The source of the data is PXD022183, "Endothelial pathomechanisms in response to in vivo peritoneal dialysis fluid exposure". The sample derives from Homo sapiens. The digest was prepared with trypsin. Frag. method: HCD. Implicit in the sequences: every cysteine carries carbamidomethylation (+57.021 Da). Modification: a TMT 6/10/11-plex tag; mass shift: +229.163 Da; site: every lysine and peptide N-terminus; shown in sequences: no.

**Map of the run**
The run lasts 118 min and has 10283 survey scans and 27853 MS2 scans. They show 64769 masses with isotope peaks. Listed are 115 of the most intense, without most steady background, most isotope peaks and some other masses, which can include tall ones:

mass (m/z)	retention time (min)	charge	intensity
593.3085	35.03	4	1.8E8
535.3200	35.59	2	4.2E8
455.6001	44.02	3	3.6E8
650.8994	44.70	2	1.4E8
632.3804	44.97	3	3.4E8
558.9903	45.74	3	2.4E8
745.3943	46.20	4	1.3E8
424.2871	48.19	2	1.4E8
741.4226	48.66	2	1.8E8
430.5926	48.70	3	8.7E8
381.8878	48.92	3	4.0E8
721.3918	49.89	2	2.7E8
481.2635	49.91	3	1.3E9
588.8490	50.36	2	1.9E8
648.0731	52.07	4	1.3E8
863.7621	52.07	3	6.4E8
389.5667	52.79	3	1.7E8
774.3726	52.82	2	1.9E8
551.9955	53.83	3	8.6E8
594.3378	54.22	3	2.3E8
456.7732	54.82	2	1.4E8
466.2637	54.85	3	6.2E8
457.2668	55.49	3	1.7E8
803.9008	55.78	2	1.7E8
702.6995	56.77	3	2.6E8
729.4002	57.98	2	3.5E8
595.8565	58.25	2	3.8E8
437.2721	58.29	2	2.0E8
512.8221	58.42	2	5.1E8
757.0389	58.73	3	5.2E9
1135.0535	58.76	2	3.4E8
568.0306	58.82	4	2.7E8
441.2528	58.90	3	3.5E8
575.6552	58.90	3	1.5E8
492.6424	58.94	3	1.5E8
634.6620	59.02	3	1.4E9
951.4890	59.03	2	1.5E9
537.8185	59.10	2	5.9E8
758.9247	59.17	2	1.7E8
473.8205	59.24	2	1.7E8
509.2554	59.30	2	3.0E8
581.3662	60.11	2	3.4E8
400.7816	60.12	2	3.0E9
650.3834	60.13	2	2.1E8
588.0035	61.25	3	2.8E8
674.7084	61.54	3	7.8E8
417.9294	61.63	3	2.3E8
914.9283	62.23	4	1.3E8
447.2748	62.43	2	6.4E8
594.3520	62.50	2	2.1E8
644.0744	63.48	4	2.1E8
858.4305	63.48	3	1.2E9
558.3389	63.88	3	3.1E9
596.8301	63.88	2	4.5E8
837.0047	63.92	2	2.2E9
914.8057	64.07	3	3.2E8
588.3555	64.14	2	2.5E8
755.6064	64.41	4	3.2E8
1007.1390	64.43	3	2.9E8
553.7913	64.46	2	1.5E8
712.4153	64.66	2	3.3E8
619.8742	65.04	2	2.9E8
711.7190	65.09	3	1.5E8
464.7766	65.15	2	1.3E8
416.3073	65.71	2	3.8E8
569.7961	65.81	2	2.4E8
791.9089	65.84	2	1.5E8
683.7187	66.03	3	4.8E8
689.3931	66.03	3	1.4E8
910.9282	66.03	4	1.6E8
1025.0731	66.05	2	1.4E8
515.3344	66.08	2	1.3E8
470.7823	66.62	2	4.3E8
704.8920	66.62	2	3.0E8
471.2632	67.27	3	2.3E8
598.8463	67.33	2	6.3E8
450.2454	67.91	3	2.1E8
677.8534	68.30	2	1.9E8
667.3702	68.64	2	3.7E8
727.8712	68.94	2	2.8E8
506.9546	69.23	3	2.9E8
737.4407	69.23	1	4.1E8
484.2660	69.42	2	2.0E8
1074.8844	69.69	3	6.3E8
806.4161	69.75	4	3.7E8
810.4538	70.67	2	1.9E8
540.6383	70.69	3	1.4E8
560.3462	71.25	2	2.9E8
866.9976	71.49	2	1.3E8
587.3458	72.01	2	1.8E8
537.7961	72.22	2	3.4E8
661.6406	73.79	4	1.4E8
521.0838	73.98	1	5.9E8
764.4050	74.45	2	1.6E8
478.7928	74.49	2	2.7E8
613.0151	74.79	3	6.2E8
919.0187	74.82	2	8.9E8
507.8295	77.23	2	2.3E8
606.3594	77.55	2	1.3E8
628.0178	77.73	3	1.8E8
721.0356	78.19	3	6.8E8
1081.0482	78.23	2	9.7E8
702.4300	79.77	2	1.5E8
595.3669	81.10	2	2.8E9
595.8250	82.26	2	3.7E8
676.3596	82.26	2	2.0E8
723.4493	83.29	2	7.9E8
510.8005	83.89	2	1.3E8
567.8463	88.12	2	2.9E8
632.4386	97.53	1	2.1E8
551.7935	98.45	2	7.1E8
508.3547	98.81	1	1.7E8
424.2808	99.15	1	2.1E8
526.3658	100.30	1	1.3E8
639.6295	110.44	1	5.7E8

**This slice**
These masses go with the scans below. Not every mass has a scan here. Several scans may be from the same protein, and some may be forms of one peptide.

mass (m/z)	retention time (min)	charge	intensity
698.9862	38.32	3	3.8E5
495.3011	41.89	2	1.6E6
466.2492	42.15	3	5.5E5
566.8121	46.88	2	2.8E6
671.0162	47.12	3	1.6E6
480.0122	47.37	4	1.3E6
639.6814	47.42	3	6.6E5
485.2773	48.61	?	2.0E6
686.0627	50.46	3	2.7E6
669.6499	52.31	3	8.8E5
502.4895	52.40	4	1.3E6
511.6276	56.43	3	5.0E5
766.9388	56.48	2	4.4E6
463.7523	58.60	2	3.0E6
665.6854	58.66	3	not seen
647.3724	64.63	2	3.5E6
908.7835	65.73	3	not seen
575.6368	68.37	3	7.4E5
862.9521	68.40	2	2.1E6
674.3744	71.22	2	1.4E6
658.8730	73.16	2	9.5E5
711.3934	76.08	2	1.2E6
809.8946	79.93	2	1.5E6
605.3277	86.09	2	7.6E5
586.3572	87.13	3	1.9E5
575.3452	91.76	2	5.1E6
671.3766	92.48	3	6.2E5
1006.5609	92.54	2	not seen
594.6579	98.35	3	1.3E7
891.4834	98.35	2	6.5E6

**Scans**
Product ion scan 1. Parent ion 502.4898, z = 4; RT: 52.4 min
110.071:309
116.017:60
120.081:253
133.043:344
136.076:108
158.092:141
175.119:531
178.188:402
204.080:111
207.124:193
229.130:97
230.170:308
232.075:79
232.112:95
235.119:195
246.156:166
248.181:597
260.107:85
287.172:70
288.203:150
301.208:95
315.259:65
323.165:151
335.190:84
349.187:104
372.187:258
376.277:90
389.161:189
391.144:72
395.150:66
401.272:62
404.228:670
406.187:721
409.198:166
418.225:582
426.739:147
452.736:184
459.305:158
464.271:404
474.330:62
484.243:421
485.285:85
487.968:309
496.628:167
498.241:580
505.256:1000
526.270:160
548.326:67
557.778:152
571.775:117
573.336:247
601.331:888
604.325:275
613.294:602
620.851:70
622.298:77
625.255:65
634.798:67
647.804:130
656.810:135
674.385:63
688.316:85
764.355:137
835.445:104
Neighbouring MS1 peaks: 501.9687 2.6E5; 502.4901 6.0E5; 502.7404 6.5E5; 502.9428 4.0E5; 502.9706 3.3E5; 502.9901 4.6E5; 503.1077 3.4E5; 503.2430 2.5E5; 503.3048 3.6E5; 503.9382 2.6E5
Plausible peptides: {"AYHPHCFTCVVCAR": "99%"}
Assignments: 110.071 imm(H), 120.081 imm(F), 133.043 imm(C(cam)), 136.076 imm(Y), 158.092 y1-NH3, 175.119 y1, 204.080 int. CA-CO, 207.124 int. HP-CO, 229.130 y2-NH3, 230.170 tag ion, 232.075 int. CA, 232.112 int. CV-CO, 235.119 int. HP, 246.156 y2, 260.107 int. CV, 301.208 b1, 389.161 y3-NH3, 395.150 int. PHC, 406.187 y3, 418.225 b5^2, 464.271 b2, 498.241 b6^2, 505.256 y4, 571.775 b7^2, 573.336 a3, 601.331 b3, 604.325 y5, 613.294 b8-H2O^2, 622.298 b8^2, 764.355 y6, 835.445 b5

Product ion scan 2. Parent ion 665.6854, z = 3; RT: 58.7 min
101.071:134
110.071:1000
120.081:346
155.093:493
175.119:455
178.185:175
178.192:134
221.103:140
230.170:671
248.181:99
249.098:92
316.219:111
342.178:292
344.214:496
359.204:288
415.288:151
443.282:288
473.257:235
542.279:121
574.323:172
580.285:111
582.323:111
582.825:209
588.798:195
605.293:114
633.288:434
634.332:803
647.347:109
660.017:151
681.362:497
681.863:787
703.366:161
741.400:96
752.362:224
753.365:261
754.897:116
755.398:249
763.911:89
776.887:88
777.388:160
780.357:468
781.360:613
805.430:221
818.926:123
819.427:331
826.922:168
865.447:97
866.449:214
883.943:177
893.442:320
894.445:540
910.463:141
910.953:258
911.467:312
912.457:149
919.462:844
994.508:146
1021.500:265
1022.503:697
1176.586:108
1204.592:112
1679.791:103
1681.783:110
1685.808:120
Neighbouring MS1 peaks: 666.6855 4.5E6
Plausible peptides: {"NVMEEGKDFQPSR": "99%"}
Assignments: 101.071 imm(Q), 120.081 imm(F), 175.119 y1, 230.170 tag ion, 316.219 a1, 342.178 y3-NH3, 344.214 b1, 359.204 y3, 415.288 a2, 443.282 b2, 574.323 b3, 582.323 y8^2, 634.332 y5, 681.362 b8^2, 681.863 b8^2 iso1, 703.366 b4, 754.897 b9^2, 776.887 y11^2, 777.388 y11^2 iso1, 818.926 b10^2

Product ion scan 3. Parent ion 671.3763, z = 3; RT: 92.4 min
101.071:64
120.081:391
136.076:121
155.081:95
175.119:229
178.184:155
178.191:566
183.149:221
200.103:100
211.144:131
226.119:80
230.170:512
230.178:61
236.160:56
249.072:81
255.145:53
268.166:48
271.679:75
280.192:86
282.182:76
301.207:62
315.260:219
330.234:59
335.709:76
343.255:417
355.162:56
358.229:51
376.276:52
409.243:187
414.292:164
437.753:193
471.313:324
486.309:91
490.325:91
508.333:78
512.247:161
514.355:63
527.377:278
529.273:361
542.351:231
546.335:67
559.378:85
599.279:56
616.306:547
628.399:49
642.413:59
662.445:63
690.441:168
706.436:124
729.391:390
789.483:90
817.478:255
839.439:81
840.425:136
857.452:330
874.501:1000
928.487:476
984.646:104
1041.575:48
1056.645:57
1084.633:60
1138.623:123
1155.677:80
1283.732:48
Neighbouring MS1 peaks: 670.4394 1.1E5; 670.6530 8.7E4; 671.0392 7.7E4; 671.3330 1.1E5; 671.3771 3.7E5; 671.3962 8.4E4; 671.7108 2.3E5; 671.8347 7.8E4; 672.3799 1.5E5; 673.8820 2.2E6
Plausible peptides: {"IQAQFGPLAQLSPQER": "99%"}
Assignments: 101.071 imm(Q), 120.081 imm(F), 155.081 int. GP, 175.119 y1, 183.149 int. PL-CO, 200.103 int. QA, 211.144 int. PL, 226.119 int. PQ, 230.170 tag ion, 268.166 int. GPL, 282.182 int. PLA, 315.260 a1, 343.255 b1, 355.162 int. PQE, 471.313 b2, 512.247 y4-NH3, 514.355 a3, 529.273 y4, 542.351 b3, 599.279 y5-NH3, 616.306 y5, 729.391 y6, 789.483 a5, 817.478 b5, 839.439 y7-H2O, 840.425 y7-NH3, 857.452 y7, 874.501 b6, 928.487 y8, 1041.575 y9, 1056.645 a8, 1084.633 b8, 1138.623 y10, 1155.677 b9, 1283.732 b10

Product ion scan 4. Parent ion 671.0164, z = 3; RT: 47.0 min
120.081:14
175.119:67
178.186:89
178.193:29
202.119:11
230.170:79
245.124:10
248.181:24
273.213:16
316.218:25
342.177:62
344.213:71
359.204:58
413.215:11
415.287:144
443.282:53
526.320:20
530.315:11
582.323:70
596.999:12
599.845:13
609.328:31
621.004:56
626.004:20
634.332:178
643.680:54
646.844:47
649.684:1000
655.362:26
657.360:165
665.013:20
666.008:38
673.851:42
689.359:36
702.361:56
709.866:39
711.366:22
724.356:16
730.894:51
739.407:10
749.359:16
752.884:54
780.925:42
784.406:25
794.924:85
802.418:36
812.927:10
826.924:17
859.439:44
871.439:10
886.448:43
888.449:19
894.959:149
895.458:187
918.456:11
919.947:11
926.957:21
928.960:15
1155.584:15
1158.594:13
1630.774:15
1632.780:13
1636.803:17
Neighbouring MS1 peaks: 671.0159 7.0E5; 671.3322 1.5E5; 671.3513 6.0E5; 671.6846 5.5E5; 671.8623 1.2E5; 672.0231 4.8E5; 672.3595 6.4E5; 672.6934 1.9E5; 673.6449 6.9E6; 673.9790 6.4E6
Against scan 2, the neutral mass is about 15.99 Da heavier. The peaks in common include that scan's b1, b2, y1, y3, y5 and y8^2. Moved by the same mass, divided by the ion's charge: scan 2's b8^2 to 689.359, b10^2 to 826.924.
Plausible peptides: {"NVM[+15.9949]EEGKDFQPSR": "99%"}
Assignments: 120.081 imm(F), 175.119 y1, 230.170 tag ion, 245.124 y2-NH3, 316.218 a1, 342.177 y3-NH3, 344.213 b1, 359.204 y3, 415.287 a2, 443.282 b2, 526.320 b3-CH4SO, 530.315 int. GKD, 582.323 y8^2, 634.332 y5, 646.844 y9^2, 649.684 parent-CH4SO^3, 655.362 b4-CH4SO, 665.013 parent-H2O^3, 689.359 b8^2, 702.361 y10-H2O^2, 711.366 y10^2, 749.359 y6, 784.406 b5-CH4SO, 826.924 b10^2

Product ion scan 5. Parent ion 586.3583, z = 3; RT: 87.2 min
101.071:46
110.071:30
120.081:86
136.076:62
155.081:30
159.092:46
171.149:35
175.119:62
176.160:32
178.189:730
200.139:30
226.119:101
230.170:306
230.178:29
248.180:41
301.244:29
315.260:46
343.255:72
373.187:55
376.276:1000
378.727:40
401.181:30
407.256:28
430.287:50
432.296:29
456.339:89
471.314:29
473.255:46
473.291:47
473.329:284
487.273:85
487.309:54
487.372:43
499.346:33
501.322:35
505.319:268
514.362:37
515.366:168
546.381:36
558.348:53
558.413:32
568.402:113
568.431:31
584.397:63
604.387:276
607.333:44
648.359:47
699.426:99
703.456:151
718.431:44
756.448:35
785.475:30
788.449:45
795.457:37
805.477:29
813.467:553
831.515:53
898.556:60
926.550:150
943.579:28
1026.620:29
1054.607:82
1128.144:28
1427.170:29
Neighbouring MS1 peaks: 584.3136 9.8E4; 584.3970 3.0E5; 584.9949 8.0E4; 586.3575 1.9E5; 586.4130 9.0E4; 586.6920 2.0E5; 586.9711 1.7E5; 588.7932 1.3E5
Plausible peptides: {"ILQDGGLQVVEK": "99%"}
Assignments: 101.071 imm(Q), 230.170 tag ion, 315.260 a1, 343.255 b1, 376.276 y1, 407.256 y5-H2O^2, 456.339 b2, 487.309 y2-H2O, 505.319 y2, 584.397 b3, 604.387 y3, 699.426 b4, 703.456 y4, 756.448 b5, 785.475 a6, 795.457 b6-H2O, 813.467 b6, 831.515 y5, 898.556 a7, 926.550 b7, 1026.620 a8, 1054.607 b8

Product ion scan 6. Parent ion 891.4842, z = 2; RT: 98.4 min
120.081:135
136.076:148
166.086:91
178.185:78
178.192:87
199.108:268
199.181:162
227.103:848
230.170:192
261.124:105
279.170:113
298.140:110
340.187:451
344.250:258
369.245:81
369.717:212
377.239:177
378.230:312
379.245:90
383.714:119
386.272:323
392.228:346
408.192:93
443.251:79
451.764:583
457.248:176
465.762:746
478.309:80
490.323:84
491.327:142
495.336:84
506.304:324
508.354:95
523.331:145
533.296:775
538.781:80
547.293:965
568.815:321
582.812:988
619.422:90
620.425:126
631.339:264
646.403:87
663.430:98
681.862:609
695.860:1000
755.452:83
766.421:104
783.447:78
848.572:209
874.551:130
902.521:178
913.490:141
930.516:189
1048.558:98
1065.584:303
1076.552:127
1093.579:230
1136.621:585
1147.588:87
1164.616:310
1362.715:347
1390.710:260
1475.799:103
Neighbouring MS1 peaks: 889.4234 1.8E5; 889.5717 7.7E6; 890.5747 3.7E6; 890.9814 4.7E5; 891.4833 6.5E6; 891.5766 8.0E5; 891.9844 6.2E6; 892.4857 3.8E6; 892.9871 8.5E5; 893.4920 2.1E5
Plausible peptides: {"RHPYFYAPELLF": "99%"}
Assignments: 120.081 imm(F), 136.076 imm(Y), 166.086 y1, 230.170 tag ion, 279.170 y2, 298.140 int. APE, 340.187 int. PEL, 386.272 b1, 408.192 int. PYF, 495.336 a2, 506.304 b2-NH3, 523.331 b2, 538.781 b6-NH3^2, 547.293 b6^2, 582.812 b7^2, 631.339 b8^2, 695.860 b9^2, 755.452 a4, 766.421 b4-NH3, 783.447 b4, 902.521 a5, 913.490 b5-NH3, 930.516 b5, 1065.584 a6, 1076.552 b6-NH3, 1093.579 b6, 1136.621 a7, 1147.588 b7-NH3, 1164.616 b7, 1362.715 a9, 1390.710 b9

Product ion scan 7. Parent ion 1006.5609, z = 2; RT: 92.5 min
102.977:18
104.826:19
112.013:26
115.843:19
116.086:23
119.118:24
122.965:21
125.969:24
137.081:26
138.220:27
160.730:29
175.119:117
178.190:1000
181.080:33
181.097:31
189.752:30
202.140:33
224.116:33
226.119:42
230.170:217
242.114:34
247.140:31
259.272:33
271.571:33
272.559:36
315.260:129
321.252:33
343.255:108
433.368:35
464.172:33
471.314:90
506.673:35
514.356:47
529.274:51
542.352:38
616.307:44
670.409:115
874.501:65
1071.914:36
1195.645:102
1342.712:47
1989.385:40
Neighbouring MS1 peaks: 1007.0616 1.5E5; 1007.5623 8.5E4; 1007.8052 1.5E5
Same neutral mass as scan 3, at another charge and at about the same time. Recurring here: scan 3's b1, b2, b3, b6, y1, y4 and y5.
Plausible peptides: {"IQAQFGPLAQLSPQER": "99%"}
Assignments: 175.119 y1, 230.170 tag ion, 315.260 a1, 343.255 b1, 471.314 b2, 514.356 a3, 529.274 y4, 542.352 b3, 616.307 y5, 670.409 b4, 874.501 b6, 1195.645 y11, 1342.712 y12

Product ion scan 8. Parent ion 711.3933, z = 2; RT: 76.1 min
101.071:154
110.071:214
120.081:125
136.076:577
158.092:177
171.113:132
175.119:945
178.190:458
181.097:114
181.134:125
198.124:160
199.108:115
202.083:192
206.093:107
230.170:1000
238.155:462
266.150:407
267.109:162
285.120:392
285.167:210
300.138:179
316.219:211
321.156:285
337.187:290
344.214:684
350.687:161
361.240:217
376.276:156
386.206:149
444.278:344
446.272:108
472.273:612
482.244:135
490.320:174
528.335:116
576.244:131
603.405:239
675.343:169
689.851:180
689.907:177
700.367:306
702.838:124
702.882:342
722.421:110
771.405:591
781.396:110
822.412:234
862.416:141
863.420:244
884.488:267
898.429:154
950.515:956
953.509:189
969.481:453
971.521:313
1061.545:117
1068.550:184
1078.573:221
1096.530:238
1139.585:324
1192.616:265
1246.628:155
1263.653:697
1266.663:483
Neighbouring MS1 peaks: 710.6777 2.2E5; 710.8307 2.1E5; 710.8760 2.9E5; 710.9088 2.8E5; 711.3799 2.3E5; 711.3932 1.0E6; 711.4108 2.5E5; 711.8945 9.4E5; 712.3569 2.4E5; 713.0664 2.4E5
Plausible peptides: {"NQPMALSLYR": "99%"}
Assignments: 101.071 imm(Q), 136.076 imm(Y), 158.092 y1-NH3, 175.119 y1, 230.170 tag ion, 300.138 int. PMA, 316.219 a1, 321.156 y2-NH3, 344.214 b1, 444.278 a2, 472.273 b2, 700.367 b4, 702.882 parent-NH3^2, 722.421 y6, 771.405 b5, 884.488 b6, 950.515 y8, 953.509 b7-H2O, 971.521 b7, 1061.545 y9-NH3, 1078.573 y9

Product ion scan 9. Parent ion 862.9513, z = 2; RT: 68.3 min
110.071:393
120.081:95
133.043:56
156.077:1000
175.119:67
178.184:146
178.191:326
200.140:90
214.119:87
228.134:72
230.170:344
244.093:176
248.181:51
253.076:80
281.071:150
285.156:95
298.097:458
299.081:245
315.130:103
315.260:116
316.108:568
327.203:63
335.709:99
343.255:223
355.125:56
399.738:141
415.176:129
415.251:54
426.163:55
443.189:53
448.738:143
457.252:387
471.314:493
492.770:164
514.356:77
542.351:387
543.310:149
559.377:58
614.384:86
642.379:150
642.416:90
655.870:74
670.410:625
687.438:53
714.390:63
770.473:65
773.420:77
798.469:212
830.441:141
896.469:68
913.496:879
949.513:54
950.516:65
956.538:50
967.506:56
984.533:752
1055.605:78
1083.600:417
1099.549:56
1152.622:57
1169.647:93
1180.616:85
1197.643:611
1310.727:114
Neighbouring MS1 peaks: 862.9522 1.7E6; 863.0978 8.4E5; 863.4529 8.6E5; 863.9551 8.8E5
Plausible peptides: {"LQAQQDAVNIVCH": "99%"}
Assignments: 110.071 imm(H), 133.043 imm(C(cam)), 156.077 y1, 200.140 int. NI-CO, 214.119 int. VN, 228.134 int. NI, 230.170 tag ion, 244.093 int. QD, 285.156 int. AVN, 298.097 y2-H2O, 315.130 int. QDA, 315.260 a1, 316.108 y2, 327.203 int. VNI, 343.255 b1, 415.176 y3, 443.189 int. AQQD, 471.314 b2, 514.356 a3, 542.351 b3, 642.416 a4, 670.410 b4, 770.473 a5, 798.469 b5, 896.469 b6-NH3, 913.496 b6, 956.538 a7, 967.506 b7-NH3, 984.533 b7, 1055.605 a8, 1083.600 b8, 1169.647 a9, 1180.616 b9-NH3, 1197.643 b9, 1310.727 b10

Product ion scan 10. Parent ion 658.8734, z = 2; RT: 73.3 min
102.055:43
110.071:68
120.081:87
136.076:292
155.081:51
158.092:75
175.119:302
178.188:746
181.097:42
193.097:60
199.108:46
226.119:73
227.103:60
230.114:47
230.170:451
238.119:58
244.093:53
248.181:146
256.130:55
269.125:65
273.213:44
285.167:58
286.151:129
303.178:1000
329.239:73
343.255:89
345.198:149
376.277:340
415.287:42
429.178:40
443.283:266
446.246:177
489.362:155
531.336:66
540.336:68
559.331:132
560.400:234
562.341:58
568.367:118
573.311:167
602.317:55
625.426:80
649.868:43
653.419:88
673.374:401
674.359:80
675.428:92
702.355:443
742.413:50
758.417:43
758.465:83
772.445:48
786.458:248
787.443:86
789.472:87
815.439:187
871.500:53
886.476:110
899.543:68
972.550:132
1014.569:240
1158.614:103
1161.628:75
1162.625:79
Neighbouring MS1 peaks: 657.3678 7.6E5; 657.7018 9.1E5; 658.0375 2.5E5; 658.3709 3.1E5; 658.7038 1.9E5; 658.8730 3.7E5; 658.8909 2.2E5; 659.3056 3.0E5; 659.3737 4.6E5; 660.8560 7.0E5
Plausible peptides: {"DTINLLDQR": "99%"}
Assignments: 158.092 y1-NH3, 175.119 y1, 230.170 tag ion, 285.167 y2-H2O, 286.151 y2-NH3, 303.178 y2, 345.198 b1, 446.246 b2, 531.336 a3, 559.331 b3, 649.868 parent-H2O^2, 673.374 b4, 758.417 y6, 758.465 a5, 786.458 b5, 871.500 y7, 899.543 b6, 972.550 y8, 1014.569 b7

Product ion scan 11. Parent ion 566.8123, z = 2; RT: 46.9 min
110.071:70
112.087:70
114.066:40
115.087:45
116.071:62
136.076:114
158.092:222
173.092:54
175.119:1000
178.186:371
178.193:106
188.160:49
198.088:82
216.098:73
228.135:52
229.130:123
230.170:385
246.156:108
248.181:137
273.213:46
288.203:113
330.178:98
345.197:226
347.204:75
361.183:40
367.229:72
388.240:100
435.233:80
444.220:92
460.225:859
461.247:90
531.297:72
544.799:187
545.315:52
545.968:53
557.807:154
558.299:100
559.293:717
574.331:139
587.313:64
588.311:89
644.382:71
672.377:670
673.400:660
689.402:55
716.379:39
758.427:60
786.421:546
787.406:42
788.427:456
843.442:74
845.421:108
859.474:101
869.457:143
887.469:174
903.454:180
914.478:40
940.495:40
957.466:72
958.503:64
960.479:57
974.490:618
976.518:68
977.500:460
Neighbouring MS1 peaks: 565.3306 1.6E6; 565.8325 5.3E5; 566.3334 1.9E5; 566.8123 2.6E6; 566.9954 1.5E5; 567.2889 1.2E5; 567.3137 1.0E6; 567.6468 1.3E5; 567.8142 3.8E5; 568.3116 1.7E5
Plausible peptides: {"DDVLNTAR": "99%"}
Assignments: 112.087 imm(R-NH3), 158.092 y1-NH3, 173.092 int. TA, 175.119 y1, 198.088 int. NT-H2O, 216.098 int. NT, 228.135 int. LN, 229.130 y2-NH3, 230.170 tag ion, 246.156 y2, 330.178 y3-NH3, 345.197 b1, 347.204 y3, 444.220 y4-NH3, 460.225 b2, 461.247 y4, 531.297 a3, 557.807 parent-H2O^2, 558.299 parent-NH3^2, 559.293 b3, 574.331 y5, 644.382 a4, 672.377 b4, 673.400 y6, 758.427 a5, 786.421 b5, 788.427 y7, 859.474 a6, 869.457 b6-H2O, 887.469 b6, 940.495 b7-H2O, 958.503 b7

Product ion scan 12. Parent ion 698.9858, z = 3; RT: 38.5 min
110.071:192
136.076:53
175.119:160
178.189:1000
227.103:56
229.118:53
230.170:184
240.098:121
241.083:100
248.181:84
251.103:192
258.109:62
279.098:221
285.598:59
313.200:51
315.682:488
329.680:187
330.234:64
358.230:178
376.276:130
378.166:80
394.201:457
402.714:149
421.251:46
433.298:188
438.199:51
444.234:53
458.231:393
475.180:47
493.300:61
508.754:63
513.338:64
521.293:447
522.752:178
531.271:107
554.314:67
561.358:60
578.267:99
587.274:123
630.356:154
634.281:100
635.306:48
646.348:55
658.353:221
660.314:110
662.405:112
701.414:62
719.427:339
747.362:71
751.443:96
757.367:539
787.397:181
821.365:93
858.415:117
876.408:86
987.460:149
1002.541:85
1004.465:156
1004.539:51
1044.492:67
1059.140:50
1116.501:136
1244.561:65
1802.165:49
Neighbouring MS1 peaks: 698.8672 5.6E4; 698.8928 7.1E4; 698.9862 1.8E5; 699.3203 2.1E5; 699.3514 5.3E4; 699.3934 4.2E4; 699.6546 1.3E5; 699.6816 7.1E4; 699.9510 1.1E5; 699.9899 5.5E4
Plausible peptides: {"QYHEQEETPEMM[+15.9949]AAR": "50%", "QYHEQEETPEM[+15.9949]MAAR": "50%"}
Assignments for the first candidate: 110.071 imm(H), 136.076 imm(Y), 175.119 y1, 230.170 tag ion, 329.680 b3^2, 330.234 a1, 358.230 b1, 394.201 b4^2, 458.231 b5^2, 493.300 a2, 521.293 b2, 522.752 b6^2, 531.271 y5-CH4SO, 578.267 b7-H2O^2, 587.274 b7^2, 630.356 a3, 658.353 b3, 660.314 y6-CH4SO, 757.367 y7-CH4SO, 787.397 b4, 821.365 y7, 858.415 y8-CH4SO, 987.460 y9-CH4SO, 1044.492 b6, 1116.501 y10-CH4SO, 1244.561 y11-CH4SO

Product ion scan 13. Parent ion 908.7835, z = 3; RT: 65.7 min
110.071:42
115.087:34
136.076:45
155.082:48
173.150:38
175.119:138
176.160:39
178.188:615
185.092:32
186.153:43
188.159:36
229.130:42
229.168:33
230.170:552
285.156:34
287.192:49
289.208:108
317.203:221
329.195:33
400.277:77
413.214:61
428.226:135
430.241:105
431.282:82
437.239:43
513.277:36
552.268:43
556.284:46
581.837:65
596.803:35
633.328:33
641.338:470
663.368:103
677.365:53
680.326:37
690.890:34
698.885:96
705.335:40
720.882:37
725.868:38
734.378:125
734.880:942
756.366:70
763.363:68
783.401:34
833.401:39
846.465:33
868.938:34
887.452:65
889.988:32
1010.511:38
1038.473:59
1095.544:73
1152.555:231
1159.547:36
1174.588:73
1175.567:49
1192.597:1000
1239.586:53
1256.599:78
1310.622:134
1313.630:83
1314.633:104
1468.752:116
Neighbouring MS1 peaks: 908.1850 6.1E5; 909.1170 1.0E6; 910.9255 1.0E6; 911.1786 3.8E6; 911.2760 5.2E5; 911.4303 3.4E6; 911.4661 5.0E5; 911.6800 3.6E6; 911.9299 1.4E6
Plausible peptides: {"SPW[+31.9898]SNKYDPPLEDGAM[+15.9949]PSAR": "35%"}
Assignments: 136.076 imm(Y), 175.119 y1, 229.130 y2-NH3, 230.170 tag ion, 289.208 a1, 317.203 b1, 413.214 y4-NH3, 430.241 y4, 437.239 int. PPLE, 513.277 y5-CH4SO, 552.268 int. PPLED, 641.338 y7-CH4SO, 677.365 b7^2, 705.335 y7, 725.868 b8-H2O^2, 734.880 b8^2, 756.366 y8-CH4SO, 783.401 b9^2, 833.401 b5, 887.452 parent-CH4SO^3, 1010.511 b13^2, 1095.544 y11-CH4SO, 1159.547 y11, 1192.597 y12-CH4SO, 1256.599 y12, 1468.752 b8

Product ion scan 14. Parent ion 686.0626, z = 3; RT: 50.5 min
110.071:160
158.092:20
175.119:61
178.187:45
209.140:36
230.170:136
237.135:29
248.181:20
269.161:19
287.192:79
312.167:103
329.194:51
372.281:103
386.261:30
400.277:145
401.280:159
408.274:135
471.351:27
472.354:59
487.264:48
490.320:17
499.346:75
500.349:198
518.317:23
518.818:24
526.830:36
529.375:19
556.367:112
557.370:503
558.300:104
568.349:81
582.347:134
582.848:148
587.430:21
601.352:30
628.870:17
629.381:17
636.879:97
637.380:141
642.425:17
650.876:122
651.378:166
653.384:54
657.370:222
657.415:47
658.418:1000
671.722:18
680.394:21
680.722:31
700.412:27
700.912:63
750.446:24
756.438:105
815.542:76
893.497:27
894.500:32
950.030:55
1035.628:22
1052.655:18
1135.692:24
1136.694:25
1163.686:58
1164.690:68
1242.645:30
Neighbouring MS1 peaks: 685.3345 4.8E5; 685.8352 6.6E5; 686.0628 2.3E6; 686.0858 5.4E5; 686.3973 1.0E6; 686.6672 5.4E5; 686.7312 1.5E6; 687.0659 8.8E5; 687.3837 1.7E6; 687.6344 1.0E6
Plausible peptides: {"KLDYGQHVVAGTPGR": "99%"}
Assignments: 110.071 imm(H), 158.092 y1-NH3, 175.119 y1, 230.170 tag ion, 312.167 y3-NH3, 329.194 y3, 408.274 b3^2, 487.264 y5, 518.317 b5^2, 518.818 b5^2 iso1, 558.300 y6, 582.347 b6^2, 582.848 b6^2 iso1, 587.430 b1, 650.876 b7^2, 651.378 b7^2 iso1, 657.370 y7, 680.394 parent-NH3^3, 700.412 b8^2, 756.438 y8, 815.542 b3, 893.497 y9, 1035.628 b5, 1135.692 a6, 1136.694 a6 iso1, 1163.686 b6, 1164.690 b6 iso1

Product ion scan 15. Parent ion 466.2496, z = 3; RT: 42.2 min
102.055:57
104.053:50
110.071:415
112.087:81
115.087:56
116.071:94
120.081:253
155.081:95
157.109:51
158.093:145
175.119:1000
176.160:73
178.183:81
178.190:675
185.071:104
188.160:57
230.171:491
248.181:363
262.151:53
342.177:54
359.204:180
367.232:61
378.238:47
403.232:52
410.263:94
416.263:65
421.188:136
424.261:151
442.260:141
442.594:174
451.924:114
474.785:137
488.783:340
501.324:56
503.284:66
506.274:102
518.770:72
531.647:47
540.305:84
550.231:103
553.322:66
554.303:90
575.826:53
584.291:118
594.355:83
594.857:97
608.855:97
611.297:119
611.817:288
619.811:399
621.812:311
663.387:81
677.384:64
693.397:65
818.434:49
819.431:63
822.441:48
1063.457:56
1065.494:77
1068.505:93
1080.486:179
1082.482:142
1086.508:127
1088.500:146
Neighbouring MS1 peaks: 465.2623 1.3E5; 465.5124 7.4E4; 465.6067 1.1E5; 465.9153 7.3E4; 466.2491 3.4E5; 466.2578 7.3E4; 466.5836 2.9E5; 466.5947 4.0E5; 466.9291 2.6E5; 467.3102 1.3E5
Plausible peptides: {"MKEEMDR": "95%"}
Assignments: 102.055 imm(E), 104.053 imm(M), 112.087 imm(R-NH3), 157.109 y1-H2O, 158.093 y1-NH3, 175.119 y1, 230.171 tag ion, 421.188 y3, 424.261 b3^2, 488.783 b4^2, 518.770 y6^2, 550.231 y4, 554.303 b5^2, 611.817 b6^2

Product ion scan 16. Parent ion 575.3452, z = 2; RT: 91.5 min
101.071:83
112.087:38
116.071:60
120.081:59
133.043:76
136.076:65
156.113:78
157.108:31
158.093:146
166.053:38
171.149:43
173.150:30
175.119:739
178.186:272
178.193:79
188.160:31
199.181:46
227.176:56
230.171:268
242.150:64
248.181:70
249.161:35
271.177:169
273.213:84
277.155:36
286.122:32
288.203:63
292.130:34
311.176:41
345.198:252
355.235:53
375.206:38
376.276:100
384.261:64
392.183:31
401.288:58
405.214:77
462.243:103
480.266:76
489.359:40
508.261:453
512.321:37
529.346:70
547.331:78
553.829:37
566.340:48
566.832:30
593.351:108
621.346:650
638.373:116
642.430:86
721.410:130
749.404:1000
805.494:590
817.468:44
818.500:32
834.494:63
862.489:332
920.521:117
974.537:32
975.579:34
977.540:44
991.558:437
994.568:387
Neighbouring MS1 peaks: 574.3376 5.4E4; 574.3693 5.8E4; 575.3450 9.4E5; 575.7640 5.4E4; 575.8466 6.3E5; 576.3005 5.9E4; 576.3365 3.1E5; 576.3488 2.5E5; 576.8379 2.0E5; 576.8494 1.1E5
Plausible peptides: {"DYLQLLR": "99%"}
Assignments: 101.071 imm(Q), 112.087 imm(R-NH3), 136.076 imm(Y), 157.108 y1-H2O, 158.093 y1-NH3, 175.119 y1, 199.181 int. LL-CO, 227.176 int. LL, 230.171 tag ion, 242.150 int. LQ, 249.161 int. YL-CO, 271.177 y2-NH3, 277.155 int. YL, 288.203 y2, 345.198 b1, 355.235 int. LQL, 384.261 y3-NH3, 401.288 y3, 405.214 int. YLQ, 480.266 a2, 508.261 b2, 512.321 y4-NH3, 529.346 y4, 566.340 parent-H2O^2, 566.832 parent-NH3^2, 593.351 a3, 621.346 b3, 642.430 y5, 721.410 a4, 749.404 b4, 805.494 y6, 834.494 a5, 862.489 b5, 975.579 b6

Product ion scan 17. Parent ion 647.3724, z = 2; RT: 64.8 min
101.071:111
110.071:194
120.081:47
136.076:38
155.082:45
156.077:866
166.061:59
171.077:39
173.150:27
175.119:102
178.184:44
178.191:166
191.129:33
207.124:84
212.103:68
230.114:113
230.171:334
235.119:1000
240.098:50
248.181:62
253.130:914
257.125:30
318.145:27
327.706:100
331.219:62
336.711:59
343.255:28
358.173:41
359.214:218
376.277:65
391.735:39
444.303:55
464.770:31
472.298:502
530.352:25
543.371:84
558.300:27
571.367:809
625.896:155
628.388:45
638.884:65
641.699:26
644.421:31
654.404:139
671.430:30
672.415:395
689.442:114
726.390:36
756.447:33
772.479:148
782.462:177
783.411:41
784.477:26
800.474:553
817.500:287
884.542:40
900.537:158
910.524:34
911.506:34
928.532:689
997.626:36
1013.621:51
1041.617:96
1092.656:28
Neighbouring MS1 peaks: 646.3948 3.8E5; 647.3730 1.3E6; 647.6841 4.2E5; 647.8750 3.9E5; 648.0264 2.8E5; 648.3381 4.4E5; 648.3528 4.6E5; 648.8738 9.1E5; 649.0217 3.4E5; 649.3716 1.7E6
Plausible peptides: {"ELVTQQLPH": "99%"}
Assignments: 101.071 imm(Q), 110.071 imm(H), 156.077 y1, 212.103 int. TQ-H2O, 230.114 int. TQ, 230.171 tag ion, 235.119 y2-H2O, 253.130 y2, 257.125 int. QQ, 331.219 a1, 358.173 int. TQQ, 359.214 b1, 444.303 a2, 472.298 b2, 543.371 a3, 571.367 b3, 644.421 a4, 654.404 b4-H2O, 672.415 b4, 772.479 a5, 782.462 b5-H2O, 800.474 b5, 900.537 a6, 910.524 b6-H2O, 911.506 b6-NH3, 928.532 b6, 1013.621 a7, 1041.617 b7

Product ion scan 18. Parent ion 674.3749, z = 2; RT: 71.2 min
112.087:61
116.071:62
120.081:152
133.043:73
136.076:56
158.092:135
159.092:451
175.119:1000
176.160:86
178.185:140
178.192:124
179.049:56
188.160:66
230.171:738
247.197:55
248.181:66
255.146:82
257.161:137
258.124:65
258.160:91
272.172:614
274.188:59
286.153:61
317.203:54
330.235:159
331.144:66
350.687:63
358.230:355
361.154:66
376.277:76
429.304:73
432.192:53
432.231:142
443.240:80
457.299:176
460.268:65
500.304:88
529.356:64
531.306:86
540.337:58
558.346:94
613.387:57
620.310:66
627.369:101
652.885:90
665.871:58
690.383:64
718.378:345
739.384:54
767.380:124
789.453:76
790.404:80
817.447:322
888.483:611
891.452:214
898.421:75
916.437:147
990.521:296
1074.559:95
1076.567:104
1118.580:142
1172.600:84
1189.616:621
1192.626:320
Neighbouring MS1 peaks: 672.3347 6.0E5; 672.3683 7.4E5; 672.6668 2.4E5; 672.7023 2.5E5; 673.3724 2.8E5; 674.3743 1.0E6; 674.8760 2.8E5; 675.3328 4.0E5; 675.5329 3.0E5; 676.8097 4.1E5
Plausible peptides: {"QVTCVAWVR": "99%"}
Assignments: 112.087 imm(R-NH3), 133.043 imm(C(cam)), 158.092 y1-NH3, 159.092 imm(W), 175.119 y1, 230.171 tag ion, 257.161 y2-NH3, 258.124 int. AW, 274.188 y2, 330.235 a1, 331.144 int. CVA, 358.230 b1, 361.154 int. VTC, 429.304 a2, 432.192 int. TCVA, 443.240 y3-NH3, 457.299 b2, 460.268 y3, 531.306 y4, 540.337 b3-H2O, 558.346 b3, 690.383 a4, 718.378 b4, 789.453 a5, 790.404 y6, 817.447 b5, 888.483 b6, 891.452 y7, 990.521 y8, 1074.559 b7

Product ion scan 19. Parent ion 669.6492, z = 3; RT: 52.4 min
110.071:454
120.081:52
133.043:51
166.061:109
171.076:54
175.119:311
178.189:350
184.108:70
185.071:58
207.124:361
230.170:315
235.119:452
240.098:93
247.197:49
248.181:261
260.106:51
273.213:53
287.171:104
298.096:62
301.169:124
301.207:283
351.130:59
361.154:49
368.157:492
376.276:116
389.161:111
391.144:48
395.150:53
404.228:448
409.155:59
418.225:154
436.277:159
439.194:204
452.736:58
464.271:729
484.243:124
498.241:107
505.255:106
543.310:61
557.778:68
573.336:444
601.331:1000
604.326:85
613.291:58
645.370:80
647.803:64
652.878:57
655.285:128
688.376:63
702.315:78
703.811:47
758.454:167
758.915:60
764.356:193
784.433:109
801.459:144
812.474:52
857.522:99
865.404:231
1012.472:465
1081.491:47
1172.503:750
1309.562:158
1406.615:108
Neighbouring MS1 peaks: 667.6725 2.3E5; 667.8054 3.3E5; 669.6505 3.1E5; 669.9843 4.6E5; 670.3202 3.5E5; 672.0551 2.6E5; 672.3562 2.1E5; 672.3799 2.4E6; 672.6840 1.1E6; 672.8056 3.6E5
The same neutral mass as scan 1, in a different charge state and at about the same time. Shared peaks include scan 1's b2, b3, b5^2, b6^2, y1, y4, y5 and y6.
Plausible peptides: {"AYHPHCFTCVVCAR": "99%"}
Assignments: 110.071 imm(H), 120.081 imm(F), 133.043 imm(C(cam)), 175.119 y1, 207.124 int. HP-CO, 230.170 tag ion, 235.119 int. HP, 260.106 int. CV, 273.213 a1, 298.096 int. HC, 301.169 b3^2, 301.207 b1, 361.154 int. TCV, 389.161 y3-NH3, 391.144 int. CFT-H2O, 395.150 int. PHC, 409.155 int. CFT, 418.225 b5^2, 436.277 a2, 464.271 b2, 498.241 b6^2, 505.255 y4, 573.336 a3, 601.331 b3, 604.326 y5, 613.291 b8-H2O^2, 655.285 y10^2, 702.315 b9^2, 703.811 y11^2, 764.356 y6, 865.404 y7, 1012.472 y8, 1172.503 y9, 1309.562 y10, 1406.615 y11

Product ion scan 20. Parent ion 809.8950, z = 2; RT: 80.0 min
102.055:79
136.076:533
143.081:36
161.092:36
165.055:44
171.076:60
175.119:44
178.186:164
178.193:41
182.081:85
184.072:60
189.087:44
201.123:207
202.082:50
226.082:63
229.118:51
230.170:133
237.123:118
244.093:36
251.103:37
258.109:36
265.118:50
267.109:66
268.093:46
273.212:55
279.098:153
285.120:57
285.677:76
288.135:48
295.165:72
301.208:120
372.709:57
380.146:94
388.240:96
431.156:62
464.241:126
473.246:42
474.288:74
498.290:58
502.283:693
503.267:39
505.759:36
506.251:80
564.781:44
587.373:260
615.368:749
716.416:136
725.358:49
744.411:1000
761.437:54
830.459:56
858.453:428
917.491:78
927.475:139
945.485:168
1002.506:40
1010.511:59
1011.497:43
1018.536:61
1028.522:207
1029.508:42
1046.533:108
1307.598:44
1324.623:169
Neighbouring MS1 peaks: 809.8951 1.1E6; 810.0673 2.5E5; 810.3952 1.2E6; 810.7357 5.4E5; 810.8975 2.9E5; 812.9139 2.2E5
Plausible peptides: {"ASNLENSTYDLY": "99%"}
Assignments: 102.055 imm(E), 136.076 imm(Y), 161.092 int. ST-CO, 171.076 int. ST-H2O, 182.081 y1, 184.072 int. SN-H2O, 189.087 int. ST, 201.123 int. DL-CO, 202.082 int. SN, 226.082 int. EN-H2O, 229.118 int. DL, 230.170 tag ion, 237.123 int. TY-CO, 244.093 int. EN, 251.103 int. YD-CO, 265.118 int. TY, 273.212 a1, 279.098 int. YD, 295.165 y2, 301.208 b1, 380.146 int. TYD, 388.240 b2, 474.288 a3, 502.283 b3, 587.373 a4, 615.368 b4, 716.416 a5, 744.411 b5, 830.459 a6, 858.453 b6, 917.491 a7, 927.475 b7-H2O, 945.485 b7, 1018.536 a8, 1028.522 b8-H2O, 1029.508 b8-NH3, 1046.533 b8, 1307.598 b10-NH3, 1324.623 b10

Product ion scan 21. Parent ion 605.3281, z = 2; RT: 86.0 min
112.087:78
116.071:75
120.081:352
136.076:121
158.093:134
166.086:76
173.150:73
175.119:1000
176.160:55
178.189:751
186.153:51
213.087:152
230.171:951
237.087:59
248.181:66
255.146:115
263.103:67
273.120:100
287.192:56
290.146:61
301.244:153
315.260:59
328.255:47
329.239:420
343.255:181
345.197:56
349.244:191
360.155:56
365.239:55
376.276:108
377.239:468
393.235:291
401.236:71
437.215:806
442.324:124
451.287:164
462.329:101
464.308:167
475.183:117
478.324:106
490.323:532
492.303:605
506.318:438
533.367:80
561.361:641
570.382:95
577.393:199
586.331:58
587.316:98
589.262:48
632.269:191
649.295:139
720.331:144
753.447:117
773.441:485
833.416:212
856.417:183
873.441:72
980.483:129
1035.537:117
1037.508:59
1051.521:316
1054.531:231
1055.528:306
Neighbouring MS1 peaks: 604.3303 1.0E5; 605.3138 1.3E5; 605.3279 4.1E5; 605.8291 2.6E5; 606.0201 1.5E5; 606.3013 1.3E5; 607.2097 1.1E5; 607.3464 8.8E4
Plausible peptides: {"FLAPDFDR": "99%"}
Assignments: 112.087 imm(R-NH3), 120.081 imm(F), 158.093 y1-NH3, 175.119 y1, 213.087 int. PD, 230.171 tag ion, 263.103 int. DF, 273.120 y2-NH3, 290.146 y2, 349.244 a1, 360.155 int. PDF, 377.239 b1, 437.215 y3, 462.329 a2, 475.183 int. PDFD, 490.323 b2, 533.367 a3, 561.361 b3, 632.269 y5-NH3, 649.295 y5, 720.331 y6, 773.441 b5, 833.416 y7, 1035.537 b7

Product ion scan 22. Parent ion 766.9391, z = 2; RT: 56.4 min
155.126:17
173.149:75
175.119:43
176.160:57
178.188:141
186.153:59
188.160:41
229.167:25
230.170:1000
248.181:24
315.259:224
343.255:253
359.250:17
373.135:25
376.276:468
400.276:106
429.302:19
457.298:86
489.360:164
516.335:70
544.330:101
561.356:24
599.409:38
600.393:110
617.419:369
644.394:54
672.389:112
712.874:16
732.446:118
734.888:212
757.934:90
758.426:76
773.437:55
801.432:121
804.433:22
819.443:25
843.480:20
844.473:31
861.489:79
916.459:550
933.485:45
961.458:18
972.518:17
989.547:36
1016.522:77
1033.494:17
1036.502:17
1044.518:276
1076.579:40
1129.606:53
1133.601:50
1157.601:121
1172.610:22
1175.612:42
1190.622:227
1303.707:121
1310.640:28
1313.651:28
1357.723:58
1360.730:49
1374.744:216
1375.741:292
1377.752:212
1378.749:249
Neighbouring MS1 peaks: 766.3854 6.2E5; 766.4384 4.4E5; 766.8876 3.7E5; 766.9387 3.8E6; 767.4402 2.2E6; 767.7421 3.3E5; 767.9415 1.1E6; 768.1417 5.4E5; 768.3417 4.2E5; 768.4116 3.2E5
Plausible peptides: {"LGGSQEDQIK": "99%"}
Assignments: 230.170 tag ion, 315.259 a1, 343.255 b1, 359.250 y1-NH3, 373.135 int. QED, 376.276 y1, 400.276 b2, 429.302 a3, 457.298 b3, 489.360 y2, 516.335 a4, 544.330 b4, 599.409 y3-H2O, 600.393 y3-NH3, 617.419 y3, 644.394 a5, 672.389 b5, 732.446 y4, 757.934 parent-H2O^2, 758.426 parent-NH3^2, 773.437 a6, 801.432 b6, 843.480 y5-H2O, 861.489 y5, 916.459 b7, 972.518 y6-NH3, 989.547 y6, 1016.522 a8, 1044.518 b8, 1076.579 y7, 1129.606 a9, 1133.601 y8, 1157.601 b9, 1172.610 y9-H2O, 1190.622 y9

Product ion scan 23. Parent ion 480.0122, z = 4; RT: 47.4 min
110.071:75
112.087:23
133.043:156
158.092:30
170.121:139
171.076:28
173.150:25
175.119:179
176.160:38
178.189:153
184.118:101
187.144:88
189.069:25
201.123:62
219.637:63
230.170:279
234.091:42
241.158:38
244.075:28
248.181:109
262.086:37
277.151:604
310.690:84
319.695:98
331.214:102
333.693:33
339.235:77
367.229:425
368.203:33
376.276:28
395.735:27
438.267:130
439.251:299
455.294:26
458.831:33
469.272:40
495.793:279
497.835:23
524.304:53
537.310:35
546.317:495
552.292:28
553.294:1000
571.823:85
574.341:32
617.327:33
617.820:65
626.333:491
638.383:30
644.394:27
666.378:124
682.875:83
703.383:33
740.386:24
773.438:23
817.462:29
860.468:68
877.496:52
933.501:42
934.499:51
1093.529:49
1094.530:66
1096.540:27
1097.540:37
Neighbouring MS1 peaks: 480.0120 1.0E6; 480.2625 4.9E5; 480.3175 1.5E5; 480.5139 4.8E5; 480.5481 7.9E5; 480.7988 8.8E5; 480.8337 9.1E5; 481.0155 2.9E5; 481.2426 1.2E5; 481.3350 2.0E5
Plausible peptides: {"HADICTLSEKER": "99%"}
Assignments: 110.071 imm(H), 112.087 imm(R-NH3), 133.043 imm(C(cam)), 158.092 y1-NH3, 175.119 y1, 184.118 b1^2, 201.123 int. LS, 219.637 b2^2, 230.170 tag ion, 234.091 int. CT-CO, 244.075 int. CT-H2O, 262.086 int. CT, 277.151 b3^2, 331.214 y3^2, 333.693 b4^2, 339.235 a1, 367.229 b1, 395.735 y4^2, 438.267 b2, 439.251 y5^2, 495.793 y6^2, 537.310 y7-H2O^2, 546.317 y7^2, 553.294 b3, 574.341 int. SEK, 617.327 y8-H2O^2, 617.820 y8-NH3^2, 626.333 y8^2, 638.383 a4, 644.394 y3-NH3, 666.378 b4, 682.875 y9^2, 703.383 int. SEKE, 740.386 y10^2, 773.438 y4-NH3, 860.468 y5-NH3, 877.496 y5

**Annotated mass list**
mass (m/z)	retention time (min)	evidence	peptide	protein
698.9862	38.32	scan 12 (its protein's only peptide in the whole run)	QYHEQEETPEMM[+15.9949]AAR (site uncertain)	EPS8 (rests on one peptide)
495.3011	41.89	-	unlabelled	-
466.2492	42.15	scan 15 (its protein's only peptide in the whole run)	MKEEMDR	TSG101 (rests on one peptide)
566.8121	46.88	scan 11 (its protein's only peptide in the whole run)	DDVLNTAR	TMLHE (rests on one peptide)
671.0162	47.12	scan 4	NVM[+15.9949]EEGKDFQPSR	COPB2
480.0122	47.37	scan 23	HADICTLSEKER	ALB
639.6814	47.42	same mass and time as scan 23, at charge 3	HADICTLSEKER	ALB
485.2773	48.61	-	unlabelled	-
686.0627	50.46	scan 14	KLDYGQHVVAGTPGR	EIF4A3
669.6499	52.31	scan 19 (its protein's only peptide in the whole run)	AYHPHCFTCVVCAR	ZYX (rests on one peptide)
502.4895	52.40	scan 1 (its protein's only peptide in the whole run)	AYHPHCFTCVVCAR	ZYX (rests on one peptide)
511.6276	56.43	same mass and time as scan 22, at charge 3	LGGSQEDQIK	TALDO1
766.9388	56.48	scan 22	LGGSQEDQIK	TALDO1
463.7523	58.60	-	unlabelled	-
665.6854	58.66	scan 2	NVMEEGKDFQPSR	COPB2
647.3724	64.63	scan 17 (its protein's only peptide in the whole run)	ELVTQQLPH	S100A13 (rests on one peptide)
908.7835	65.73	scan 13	SPW[+31.9898]SNKYDPPLEDGAM[+15.9949]PSAR (only a guess)	CAPZB, if the peptide is right
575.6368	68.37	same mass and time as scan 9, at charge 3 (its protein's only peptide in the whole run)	LQAQQDAVNIVCH	PSMD4 (rests on one peptide)
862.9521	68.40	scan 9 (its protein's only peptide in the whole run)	LQAQQDAVNIVCH	PSMD4 (rests on one peptide)
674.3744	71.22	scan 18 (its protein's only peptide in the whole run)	QVTCVAWVR	PWP1 (rests on one peptide)
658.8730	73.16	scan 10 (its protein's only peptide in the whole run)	DTINLLDQR	GOLM1 (rests on one peptide)
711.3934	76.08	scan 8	NQPMALSLYR	VPS16
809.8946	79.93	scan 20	ASNLENSTYDLY	COPA
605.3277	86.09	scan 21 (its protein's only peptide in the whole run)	FLAPDFDR	HACD3 (rests on one peptide)
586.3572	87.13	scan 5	ILQDGGLQVVEK	PHGDH
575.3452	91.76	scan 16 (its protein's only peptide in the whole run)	DYLQLLR	SLC35A4 (rests on one peptide)
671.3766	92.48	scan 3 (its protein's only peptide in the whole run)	IQAQFGPLAQLSPQER	STAT5B (rests on one peptide)
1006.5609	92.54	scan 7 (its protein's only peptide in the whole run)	IQAQFGPLAQLSPQER	STAT5B (rests on one peptide)
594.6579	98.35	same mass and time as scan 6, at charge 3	RHPYFYAPELLF	ALB
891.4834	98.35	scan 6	RHPYFYAPELLF	ALB

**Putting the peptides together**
- Scans 6 and 23: 2 peptides of Albumin (ALB, P02768). These scans cover residues 169-180 and 534-545 of its 609 residues.